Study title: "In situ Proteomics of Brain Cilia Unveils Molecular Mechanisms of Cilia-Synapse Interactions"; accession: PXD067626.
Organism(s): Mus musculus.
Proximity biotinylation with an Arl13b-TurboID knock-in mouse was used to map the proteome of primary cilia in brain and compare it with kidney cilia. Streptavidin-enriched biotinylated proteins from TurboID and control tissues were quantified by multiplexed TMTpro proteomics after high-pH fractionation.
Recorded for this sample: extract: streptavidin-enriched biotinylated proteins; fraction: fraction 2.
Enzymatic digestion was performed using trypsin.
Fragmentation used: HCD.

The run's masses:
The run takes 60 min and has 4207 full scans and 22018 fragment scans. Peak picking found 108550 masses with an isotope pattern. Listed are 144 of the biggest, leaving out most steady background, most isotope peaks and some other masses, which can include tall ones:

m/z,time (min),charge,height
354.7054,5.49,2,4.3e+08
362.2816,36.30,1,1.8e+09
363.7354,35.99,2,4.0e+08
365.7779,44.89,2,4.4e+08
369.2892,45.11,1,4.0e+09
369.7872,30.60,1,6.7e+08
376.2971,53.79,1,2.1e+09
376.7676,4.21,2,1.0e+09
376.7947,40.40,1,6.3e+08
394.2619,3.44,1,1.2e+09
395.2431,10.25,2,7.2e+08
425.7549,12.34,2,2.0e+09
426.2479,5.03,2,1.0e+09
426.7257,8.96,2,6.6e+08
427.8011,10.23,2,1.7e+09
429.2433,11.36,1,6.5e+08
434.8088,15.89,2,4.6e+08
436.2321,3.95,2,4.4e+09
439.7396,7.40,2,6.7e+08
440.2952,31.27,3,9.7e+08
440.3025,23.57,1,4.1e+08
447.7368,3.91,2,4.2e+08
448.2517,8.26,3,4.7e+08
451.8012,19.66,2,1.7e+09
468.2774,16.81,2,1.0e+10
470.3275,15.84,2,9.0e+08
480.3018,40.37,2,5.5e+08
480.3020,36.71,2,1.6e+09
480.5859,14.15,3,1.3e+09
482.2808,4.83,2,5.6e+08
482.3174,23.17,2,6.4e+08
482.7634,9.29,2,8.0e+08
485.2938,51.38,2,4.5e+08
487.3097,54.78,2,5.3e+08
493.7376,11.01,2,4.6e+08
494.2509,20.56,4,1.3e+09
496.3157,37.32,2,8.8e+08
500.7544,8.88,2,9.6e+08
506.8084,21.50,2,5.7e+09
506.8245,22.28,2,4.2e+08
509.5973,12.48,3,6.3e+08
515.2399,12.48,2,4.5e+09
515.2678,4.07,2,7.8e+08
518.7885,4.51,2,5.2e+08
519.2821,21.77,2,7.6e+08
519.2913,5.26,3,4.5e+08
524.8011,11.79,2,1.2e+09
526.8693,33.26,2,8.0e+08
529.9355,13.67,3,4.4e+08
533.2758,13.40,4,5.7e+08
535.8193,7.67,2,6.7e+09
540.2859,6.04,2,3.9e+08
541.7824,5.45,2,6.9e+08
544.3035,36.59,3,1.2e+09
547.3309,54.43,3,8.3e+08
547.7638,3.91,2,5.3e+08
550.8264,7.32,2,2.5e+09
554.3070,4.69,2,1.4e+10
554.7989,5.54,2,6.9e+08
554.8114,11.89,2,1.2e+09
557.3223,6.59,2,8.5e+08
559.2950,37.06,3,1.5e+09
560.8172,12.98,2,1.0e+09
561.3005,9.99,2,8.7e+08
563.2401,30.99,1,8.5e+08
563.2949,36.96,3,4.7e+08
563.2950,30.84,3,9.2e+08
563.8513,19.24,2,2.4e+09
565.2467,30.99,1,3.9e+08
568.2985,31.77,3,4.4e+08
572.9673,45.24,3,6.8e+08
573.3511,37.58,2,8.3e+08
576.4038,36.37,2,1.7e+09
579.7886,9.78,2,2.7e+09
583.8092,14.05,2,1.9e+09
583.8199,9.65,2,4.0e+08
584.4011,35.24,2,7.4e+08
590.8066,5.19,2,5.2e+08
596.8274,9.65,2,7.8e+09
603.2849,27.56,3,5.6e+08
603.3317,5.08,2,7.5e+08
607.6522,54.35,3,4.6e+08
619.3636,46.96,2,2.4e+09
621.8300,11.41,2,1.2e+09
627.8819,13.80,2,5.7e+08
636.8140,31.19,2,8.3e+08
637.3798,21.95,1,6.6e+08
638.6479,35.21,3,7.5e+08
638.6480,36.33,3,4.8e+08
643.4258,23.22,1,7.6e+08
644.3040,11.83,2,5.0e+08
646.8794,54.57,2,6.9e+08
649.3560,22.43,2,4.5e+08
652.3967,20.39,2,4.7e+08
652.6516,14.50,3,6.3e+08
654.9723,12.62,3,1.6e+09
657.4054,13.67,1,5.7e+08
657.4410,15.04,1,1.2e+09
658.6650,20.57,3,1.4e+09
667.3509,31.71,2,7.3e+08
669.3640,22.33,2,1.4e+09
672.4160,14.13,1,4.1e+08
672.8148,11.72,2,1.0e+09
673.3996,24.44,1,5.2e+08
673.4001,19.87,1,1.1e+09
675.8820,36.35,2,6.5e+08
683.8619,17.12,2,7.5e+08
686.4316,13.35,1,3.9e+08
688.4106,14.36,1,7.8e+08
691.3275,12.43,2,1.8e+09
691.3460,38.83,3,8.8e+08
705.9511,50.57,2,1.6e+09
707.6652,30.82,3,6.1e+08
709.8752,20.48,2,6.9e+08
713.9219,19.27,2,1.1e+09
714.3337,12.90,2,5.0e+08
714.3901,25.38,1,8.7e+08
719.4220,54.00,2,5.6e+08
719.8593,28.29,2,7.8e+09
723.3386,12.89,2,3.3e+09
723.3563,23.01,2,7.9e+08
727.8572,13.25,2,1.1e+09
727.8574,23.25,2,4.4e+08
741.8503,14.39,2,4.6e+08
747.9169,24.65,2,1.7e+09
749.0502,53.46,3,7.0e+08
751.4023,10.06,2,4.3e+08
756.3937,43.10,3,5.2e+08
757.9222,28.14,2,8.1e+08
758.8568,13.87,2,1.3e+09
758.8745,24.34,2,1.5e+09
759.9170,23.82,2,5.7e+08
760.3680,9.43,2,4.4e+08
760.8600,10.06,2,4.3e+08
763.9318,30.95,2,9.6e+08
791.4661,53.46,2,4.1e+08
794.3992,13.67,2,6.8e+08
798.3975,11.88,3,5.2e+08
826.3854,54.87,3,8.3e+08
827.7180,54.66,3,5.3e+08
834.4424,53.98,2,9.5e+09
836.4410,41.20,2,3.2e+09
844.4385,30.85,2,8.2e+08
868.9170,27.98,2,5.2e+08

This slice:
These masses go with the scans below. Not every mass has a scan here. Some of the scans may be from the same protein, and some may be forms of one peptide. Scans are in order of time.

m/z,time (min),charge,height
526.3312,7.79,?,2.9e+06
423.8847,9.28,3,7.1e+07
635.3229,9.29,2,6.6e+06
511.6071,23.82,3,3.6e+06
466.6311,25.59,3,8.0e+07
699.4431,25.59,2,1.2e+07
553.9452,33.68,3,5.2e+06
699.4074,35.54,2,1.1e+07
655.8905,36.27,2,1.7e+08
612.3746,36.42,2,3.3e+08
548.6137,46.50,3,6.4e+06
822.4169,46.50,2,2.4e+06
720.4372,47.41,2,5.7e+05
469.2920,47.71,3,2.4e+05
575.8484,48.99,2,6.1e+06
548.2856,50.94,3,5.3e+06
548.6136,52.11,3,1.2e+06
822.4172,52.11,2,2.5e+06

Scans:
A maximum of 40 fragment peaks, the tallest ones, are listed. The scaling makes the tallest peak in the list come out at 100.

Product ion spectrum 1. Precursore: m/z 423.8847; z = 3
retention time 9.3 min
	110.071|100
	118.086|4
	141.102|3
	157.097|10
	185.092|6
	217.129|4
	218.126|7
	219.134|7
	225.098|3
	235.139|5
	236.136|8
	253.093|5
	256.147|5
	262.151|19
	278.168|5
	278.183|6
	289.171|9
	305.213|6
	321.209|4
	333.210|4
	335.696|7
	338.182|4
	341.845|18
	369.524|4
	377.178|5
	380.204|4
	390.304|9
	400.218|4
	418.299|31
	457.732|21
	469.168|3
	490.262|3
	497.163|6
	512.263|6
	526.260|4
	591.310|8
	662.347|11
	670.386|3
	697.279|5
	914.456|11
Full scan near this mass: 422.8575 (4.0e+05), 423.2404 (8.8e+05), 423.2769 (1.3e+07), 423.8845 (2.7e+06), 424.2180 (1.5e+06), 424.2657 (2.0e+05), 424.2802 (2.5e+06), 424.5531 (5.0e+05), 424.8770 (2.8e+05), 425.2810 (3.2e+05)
First choice: [+304.2071]-LHDEDHTV, probability 0.99
Protein: Propionyl-CoA carboxylase alpha chain, mitochondrial (Pcca, Q91ZA3)
Annotated peaks:
110.071  imm H
118.086  y1
219.134  y2
225.098  int HD-CO
253.093  int HD
278.183  b2++
305.213  intact tag
335.696  b3++
338.182  y3-H2O
390.304  a1
400.218  b4++
418.299  b1
457.732  b5++
497.163  int HDED
526.260  b6++
670.386  b3
697.279  y6-H2O
914.456  b5

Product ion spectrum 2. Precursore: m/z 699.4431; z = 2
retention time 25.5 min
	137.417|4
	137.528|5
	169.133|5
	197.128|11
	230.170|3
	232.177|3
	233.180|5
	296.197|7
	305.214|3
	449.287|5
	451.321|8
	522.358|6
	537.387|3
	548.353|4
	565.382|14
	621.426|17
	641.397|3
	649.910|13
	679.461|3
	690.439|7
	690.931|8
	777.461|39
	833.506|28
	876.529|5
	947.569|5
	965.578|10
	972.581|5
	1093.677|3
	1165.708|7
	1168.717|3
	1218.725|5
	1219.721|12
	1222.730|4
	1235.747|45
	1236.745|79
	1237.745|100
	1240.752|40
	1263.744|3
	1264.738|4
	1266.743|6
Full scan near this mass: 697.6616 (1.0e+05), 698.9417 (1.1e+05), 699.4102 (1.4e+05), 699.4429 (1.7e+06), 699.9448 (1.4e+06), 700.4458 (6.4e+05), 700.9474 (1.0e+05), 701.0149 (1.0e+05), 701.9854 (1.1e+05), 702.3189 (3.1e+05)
First choice: VPVIRPDVAK[+304.2071], probability 0.99
Protein: Propionyl-CoA carboxylase alpha chain, mitochondrial (Pcca, Q91ZA3)
Annotated peaks:
169.133  a2
197.128  b2
296.197  b3
305.214  intact tag
451.321  y1
522.358  y2
537.387  a5
548.353  b5-NH3
565.382  b5
621.426  y3
641.397  y9-NH3++
649.910  y9++
690.439  prec-H2O++
690.931  prec-NH3++
777.461  b7
833.506  y5
876.529  b8
947.569  b9
972.581  y6-NH3

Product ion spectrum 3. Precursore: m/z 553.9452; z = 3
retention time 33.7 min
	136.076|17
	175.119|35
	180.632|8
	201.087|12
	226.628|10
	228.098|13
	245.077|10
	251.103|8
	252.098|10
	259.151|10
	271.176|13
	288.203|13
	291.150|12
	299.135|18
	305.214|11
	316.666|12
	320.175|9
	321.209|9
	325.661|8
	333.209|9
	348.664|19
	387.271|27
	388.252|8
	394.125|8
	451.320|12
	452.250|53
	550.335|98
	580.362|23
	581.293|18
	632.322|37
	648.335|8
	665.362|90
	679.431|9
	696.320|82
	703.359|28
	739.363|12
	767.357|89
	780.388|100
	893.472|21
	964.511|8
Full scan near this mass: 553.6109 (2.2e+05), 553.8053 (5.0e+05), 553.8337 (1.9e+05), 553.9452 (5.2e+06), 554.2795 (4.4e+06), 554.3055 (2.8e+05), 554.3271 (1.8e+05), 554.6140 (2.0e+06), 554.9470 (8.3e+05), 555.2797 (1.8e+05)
First choice: [+304.2071]-M[+15.9949]EDALDN[+0.9840]YVIR, probability 0.99
Protein: Propionyl-CoA carboxylase alpha chain, mitochondrial (Pcca, Q91ZA3)
Annotated peaks:
136.076  imm Y
175.119  y1
245.077  int ED
271.176  y2-NH3
288.203  y2
305.214  intact tag
387.271  y3
394.125  int DN[+0.9840]Y
452.250  b1
550.335  y4
581.293  b2
632.322  b3-CH4SO
648.335  y5-NH3
665.362  y5
696.320  b3
703.359  b4-CH4SO
739.363  a4
767.357  b4
780.388  y6
893.472  y7
964.511  y8

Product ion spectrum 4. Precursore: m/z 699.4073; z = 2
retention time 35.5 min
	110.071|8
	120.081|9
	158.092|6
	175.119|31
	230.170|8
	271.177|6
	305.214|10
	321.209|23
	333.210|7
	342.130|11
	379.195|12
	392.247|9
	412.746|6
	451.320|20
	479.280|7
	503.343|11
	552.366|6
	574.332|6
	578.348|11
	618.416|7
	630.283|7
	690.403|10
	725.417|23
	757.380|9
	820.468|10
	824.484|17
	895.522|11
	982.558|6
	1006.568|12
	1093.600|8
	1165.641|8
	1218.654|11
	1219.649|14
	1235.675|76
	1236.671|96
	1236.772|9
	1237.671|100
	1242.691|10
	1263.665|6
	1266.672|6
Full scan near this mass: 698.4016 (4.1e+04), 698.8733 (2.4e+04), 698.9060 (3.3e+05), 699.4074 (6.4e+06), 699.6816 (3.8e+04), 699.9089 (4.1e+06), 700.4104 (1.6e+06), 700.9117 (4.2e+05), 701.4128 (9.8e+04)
First choice: [+304.2071]-SSVFVASQLR, probability 0.99
Protein: Propionyl-CoA carboxylase alpha chain, mitochondrial (Pcca, Q91ZA3)
Annotated peaks:
120.081  imm F
158.092  y1-NH3
175.119  y1
271.177  y2-NH3
305.214  intact tag
392.247  b1
479.280  b2
574.332  y5
578.348  b3
690.403  prec-H2O++
725.417  b4
820.468  y7
824.484  b5
895.522  b6
982.558  b7
1006.568  y9

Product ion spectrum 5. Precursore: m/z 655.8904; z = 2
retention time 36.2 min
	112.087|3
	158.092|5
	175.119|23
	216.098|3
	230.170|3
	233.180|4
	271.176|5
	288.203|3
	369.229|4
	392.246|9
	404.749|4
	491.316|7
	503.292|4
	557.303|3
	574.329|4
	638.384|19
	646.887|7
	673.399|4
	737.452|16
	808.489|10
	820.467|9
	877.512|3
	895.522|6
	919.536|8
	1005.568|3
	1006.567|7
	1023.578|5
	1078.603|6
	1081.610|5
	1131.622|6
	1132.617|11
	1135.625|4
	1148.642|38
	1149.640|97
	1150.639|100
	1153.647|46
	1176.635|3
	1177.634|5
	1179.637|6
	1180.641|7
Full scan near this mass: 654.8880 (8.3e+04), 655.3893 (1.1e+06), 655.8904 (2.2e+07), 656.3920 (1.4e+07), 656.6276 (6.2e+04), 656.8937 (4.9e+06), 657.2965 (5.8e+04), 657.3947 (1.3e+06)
Against scan 4, this peptide measures about 87.03 Da lighter. The peaks in common include scan 4's b1, y1, y5 and y7. Shifted by that mass: that scan's b3 to 491.316 (b2 here), b4 to 638.384 (b3 here), b5 to 737.452 (b4 here), b6 to 808.489 (b5 here), b7 to 895.522 (b6 here).
First choice: [+304.2071]-SVFVASQLR, probability 0.99
Protein: Propionyl-CoA carboxylase alpha chain, mitochondrial (Pcca, Q91ZA3)
Annotated peaks:
112.087  imm R-NH3
158.092  y1-NH3
175.119  y1
271.176  y2-NH3
288.203  y2
392.246  b1
491.316  b2
503.292  y4
557.303  y5-NH3
574.329  y5
638.384  b3
646.887  prec-H2O++
673.399  y6
737.452  b4
808.489  b5
820.467  y7
877.512  b6-H2O
895.522  b6
919.536  y8
1005.568  b7-H2O
1023.578  b7

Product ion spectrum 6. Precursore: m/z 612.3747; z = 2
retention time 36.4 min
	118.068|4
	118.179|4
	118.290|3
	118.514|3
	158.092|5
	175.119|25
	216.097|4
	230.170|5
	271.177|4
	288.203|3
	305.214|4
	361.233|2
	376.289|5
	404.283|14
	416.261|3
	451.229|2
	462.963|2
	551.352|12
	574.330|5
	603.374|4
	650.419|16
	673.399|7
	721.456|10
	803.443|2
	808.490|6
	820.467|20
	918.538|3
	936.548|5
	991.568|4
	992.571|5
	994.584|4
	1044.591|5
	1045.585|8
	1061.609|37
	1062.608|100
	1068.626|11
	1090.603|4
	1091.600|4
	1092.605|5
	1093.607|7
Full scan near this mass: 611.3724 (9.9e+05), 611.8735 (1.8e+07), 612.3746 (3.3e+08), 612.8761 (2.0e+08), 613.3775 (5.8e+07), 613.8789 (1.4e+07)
Relative to scan 5, this peptide measures about 87.03 Da lighter. The peaks in common include scan 5's y1, y2, y5, y6 and y7. Shifted by that mass: scan 5's b2 to 404.283 (b1 here), b3 to 551.352 (b2 here), b4 to 650.419 (b3 here), b5 to 721.456 (b4 here), b6 to 808.490 (b5 here).
First choice: [+304.2071]-VFVASQLR, probability 0.99
Protein: Propionyl-CoA carboxylase alpha chain, mitochondrial (Pcca, Q91ZA3)
Annotated peaks:
158.092  y1-NH3
175.119  y1
271.177  y2-NH3
288.203  y2
305.214  intact tag
376.289  a1
404.283  b1
416.261  y3
551.352  b2
574.330  y5
603.374  prec-H2O++
650.419  b3
673.399  y6
721.456  b4
803.443  y7-NH3
808.490  b5
820.467  y7
918.538  b6-H2O
936.548  b6

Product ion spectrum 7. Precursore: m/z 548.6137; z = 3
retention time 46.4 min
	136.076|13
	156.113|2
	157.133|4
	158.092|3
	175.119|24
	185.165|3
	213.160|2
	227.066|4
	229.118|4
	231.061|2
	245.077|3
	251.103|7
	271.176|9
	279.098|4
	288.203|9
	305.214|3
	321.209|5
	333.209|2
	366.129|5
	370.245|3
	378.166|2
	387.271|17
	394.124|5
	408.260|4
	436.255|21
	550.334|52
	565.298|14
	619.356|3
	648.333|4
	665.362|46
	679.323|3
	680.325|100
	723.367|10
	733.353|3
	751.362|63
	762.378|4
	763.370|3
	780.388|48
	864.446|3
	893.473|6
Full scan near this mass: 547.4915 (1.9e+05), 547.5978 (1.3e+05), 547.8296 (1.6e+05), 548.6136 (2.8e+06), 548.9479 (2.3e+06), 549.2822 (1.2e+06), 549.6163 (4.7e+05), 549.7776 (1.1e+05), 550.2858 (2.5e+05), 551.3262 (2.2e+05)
Relative to scan 3, this peptide measures about 15.99 Da lighter. Shared peaks include that scan's y1, y2, y3, y4, y5, y6 and y7. Moved by the same mass: that scan's b1 to 436.255, b2 to 565.298, b3 to 680.325, b4 to 751.362.
First choice: [+304.2071]-MEDALDN[+0.9840]YVIR, probability 0.99
Protein: Propionyl-CoA carboxylase alpha chain, mitochondrial (Pcca, Q91ZA3)
Annotated peaks:
136.076  imm Y
158.092  y1-NH3
175.119  y1
185.165  int VI-CO
213.160  int VI
227.066  int ED-H2O
229.118  int LD
231.061  int DN[+0.9840]
245.077  int ED
251.103  int N[+0.9840]Y-CO
271.176  y2-NH3
279.098  int N[+0.9840]Y
288.203  y2
305.214  intact tag
370.245  y3-NH3
378.166  int N[+0.9840]YV
387.271  y3
394.124  int DN[+0.9840]Y
408.260  a1
436.255  b1
550.334  y4
565.298  b2
648.333  y5-NH3
665.362  y5
680.325  b3
723.367  a4
733.353  b4-H2O
751.362  b4
762.378  y6-H2O
780.388  y6
864.446  b5
893.473  y7

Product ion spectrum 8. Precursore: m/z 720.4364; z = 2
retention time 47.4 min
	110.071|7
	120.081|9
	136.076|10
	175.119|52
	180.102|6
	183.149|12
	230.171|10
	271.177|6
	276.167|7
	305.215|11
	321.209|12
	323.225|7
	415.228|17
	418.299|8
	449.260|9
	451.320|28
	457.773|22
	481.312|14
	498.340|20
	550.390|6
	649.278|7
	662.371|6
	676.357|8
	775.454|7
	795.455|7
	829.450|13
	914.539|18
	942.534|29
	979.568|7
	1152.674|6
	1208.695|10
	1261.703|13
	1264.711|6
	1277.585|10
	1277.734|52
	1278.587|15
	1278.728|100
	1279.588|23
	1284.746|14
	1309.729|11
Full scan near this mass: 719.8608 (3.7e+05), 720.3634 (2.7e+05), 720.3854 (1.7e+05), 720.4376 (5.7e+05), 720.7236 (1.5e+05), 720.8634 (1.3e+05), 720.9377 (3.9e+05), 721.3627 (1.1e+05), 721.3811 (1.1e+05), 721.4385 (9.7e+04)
First choice: [+304.2071]-GVTH[+15.9949]NIPLLR, probability 0.70
Protein: Propionyl-CoA carboxylase alpha chain, mitochondrial (Pcca, Q91ZA3), if the peptide is right
Annotated peaks:
110.071  imm H
175.119  y1
271.177  y2-NH3
305.215  intact tag
415.228  b5++
481.312  y4-NH3
498.340  y4
829.450  b5
914.539  a6
942.534  b6
979.568  y8
1152.674  b8

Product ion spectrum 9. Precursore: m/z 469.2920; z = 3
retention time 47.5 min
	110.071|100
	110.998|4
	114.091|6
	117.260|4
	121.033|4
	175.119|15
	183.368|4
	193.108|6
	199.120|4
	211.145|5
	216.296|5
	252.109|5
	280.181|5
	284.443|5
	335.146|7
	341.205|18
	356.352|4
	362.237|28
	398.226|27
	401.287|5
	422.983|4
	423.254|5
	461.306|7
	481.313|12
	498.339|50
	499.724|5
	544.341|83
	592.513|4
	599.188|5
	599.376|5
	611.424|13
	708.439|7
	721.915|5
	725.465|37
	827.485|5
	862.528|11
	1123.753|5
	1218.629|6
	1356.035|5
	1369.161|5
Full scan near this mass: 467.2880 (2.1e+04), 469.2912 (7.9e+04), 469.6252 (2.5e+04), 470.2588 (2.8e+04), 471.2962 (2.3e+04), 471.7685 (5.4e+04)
First choice: [+304.2071]-GVT[-18.0106]HNIPLLR, probability 0.90
Protein: Propionyl-CoA carboxylase alpha chain, mitochondrial (Pcca, Q91ZA3)
Annotated peaks:
110.071  imm H
175.119  y1
211.145  int IP
252.109  int HN
335.146  int T[-18.0106]HN
341.205  b4++
362.237  b1
398.226  b5++
401.287  y3
423.254  y7-NH3++
461.306  b2
481.313  y4-NH3
498.339  y4
544.341  b3
611.424  y5
708.439  y6-NH3
725.465  y6
862.528  y7

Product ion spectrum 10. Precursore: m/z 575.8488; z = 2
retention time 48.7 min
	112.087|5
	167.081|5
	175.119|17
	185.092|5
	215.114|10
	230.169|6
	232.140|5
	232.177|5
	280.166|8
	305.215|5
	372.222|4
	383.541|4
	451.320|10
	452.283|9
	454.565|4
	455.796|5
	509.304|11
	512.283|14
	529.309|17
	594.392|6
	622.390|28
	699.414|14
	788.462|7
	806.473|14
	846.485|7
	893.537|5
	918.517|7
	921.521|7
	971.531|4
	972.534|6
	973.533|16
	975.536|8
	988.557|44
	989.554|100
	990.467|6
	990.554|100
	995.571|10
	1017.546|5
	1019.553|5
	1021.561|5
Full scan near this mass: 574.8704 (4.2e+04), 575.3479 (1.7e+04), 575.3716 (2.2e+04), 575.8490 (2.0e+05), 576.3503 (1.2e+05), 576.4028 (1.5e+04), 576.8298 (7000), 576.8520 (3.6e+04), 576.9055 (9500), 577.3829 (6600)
First choice: [+304.2071]-FGLPSIGR, probability 0.99
Protein: Propionyl-CoA carboxylase alpha chain, mitochondrial (Pcca, Q91ZA3)
Annotated peaks:
112.087  imm R-NH3
175.119  y1
215.114  y2-NH3
232.140  y2
305.215  intact tag
452.283  b1
509.304  b2
512.283  y5-NH3
529.309  y5
594.392  a3
622.390  b3
699.414  y7
788.462  b5-H2O
806.473  b5

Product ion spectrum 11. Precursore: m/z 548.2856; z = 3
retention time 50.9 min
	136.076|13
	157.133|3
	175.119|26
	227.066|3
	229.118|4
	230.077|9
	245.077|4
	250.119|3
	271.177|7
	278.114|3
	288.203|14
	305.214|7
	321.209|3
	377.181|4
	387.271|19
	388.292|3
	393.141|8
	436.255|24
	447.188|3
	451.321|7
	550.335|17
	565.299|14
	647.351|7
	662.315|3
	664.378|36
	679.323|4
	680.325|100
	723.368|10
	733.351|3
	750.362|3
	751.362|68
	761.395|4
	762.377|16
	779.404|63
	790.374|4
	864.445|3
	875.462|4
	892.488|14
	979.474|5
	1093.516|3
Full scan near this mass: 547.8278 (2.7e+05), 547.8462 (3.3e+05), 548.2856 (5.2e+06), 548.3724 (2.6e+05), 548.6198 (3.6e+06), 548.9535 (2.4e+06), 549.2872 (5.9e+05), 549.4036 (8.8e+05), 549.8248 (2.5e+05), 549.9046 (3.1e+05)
Compared with scan 7, the neutral mass is about 0.98 Da lighter. The peaks in common include that scan's b2, b3, b4, b5, y1, y2, y3 and y4. Shifted by that mass: that scan's y5 to 664.378, y6 to 779.404, y7 to 892.488.
First choice: [+304.2071]-MEDALDNYVIR, probability 0.99
Protein: Propionyl-CoA carboxylase alpha chain, mitochondrial (Pcca, Q91ZA3)
Annotated peaks:
136.076  imm Y
175.119  y1
227.066  int ED-H2O
229.118  int LD
230.077  int DN
245.077  int ED
250.119  int NY-CO
271.177  y2-NH3
278.114  int NY
288.203  y2
305.214  intact tag
377.181  int NYV
387.271  y3
393.141  int DNY
436.255  b1
550.335  y4
565.299  b2
647.351  y5-NH3
662.315  b3-H2O
664.378  y5
680.325  b3
723.368  a4
733.351  b4-H2O
751.362  b4
761.395  y6-H2O
762.377  y6-NH3
779.404  y6
864.445  b5
875.462  y7-NH3
892.488  y7
979.474  b6
1093.516  b7

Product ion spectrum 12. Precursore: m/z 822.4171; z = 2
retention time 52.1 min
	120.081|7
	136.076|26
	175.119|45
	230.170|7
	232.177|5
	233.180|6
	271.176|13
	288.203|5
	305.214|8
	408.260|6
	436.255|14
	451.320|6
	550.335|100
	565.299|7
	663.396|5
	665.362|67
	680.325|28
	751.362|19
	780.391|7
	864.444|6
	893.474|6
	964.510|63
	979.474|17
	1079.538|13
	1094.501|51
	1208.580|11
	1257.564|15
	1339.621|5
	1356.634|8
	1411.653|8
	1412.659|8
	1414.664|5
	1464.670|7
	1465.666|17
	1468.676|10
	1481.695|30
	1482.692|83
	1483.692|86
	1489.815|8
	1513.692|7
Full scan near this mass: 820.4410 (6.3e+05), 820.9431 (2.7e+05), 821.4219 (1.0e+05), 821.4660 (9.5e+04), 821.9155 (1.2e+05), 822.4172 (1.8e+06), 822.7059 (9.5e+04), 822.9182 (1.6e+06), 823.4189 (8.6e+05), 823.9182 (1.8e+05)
Same neutral mass as scan 7, in a different charge state, but 6 min later. Shared peaks include scan 7's b4, b5, y1, y2, y4, y5, y6 and y7.
First choice: [+304.2071]-MEDALDN[+0.9840]YVIR, probability 0.99
Protein: Propionyl-CoA carboxylase alpha chain, mitochondrial (Pcca, Q91ZA3)
Annotated peaks:
136.076  imm Y
175.119  y1
271.176  y2-NH3
288.203  y2
305.214  intact tag
408.260  a1
436.255  b1
550.335  y4
565.299  b2
665.362  y5
680.325  b3
751.362  b4
780.391  y6
864.444  b5
893.474  y7
964.510  y8
979.474  b6
1079.538  y9
1094.501  b7
1208.580  y10
1257.564  b8
1356.634  b9

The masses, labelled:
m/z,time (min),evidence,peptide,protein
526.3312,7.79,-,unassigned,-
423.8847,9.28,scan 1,[+304.2071]-LHDEDHTV,Pcca
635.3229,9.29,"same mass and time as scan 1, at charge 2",[+304.2071]-LHDEDHTV,Pcca
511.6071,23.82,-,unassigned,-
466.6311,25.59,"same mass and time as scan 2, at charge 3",VPVIRPDVAK[+304.2071],Pcca
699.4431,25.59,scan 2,VPVIRPDVAK[+304.2071],Pcca
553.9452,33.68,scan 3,[+304.2071]-M[+15.9949]EDALDN[+0.9840]YVIR,Pcca
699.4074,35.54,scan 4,[+304.2071]-SSVFVASQLR,Pcca
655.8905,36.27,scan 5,[+304.2071]-SVFVASQLR,Pcca
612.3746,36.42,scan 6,[+304.2071]-VFVASQLR,Pcca
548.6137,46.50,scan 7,[+304.2071]-MEDALDN[+0.9840]YVIR,Pcca
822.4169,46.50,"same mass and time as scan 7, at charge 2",[+304.2071]-MEDALDN[+0.9840]YVIR,Pcca
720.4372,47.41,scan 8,[+304.2071]-GVTH[+15.9949]NIPLLR (uncertain),"Pcca, if the peptide is right"
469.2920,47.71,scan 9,[+304.2071]-GVT[-18.0106]HNIPLLR,Pcca
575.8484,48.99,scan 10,[+304.2071]-FGLPSIGR,Pcca
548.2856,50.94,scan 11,[+304.2071]-MEDALDNYVIR,Pcca
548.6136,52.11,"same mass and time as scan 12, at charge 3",[+304.2071]-MEDALDN[+0.9840]YVIR,Pcca
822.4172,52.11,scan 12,[+304.2071]-MEDALDN[+0.9840]YVIR,Pcca

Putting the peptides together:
- Scans 1, 2, 3, 4, 5, 6, 7, 9, 10, 11 and 12: 8 peptides of Propionyl-CoA carboxylase alpha chain, mitochondrial (Pcca, Q91ZA3). These scans cover residues 405-412, 462-482, 526-535, 545-554 and 561-568 of its 724 residues. Scan 8 may belong here too.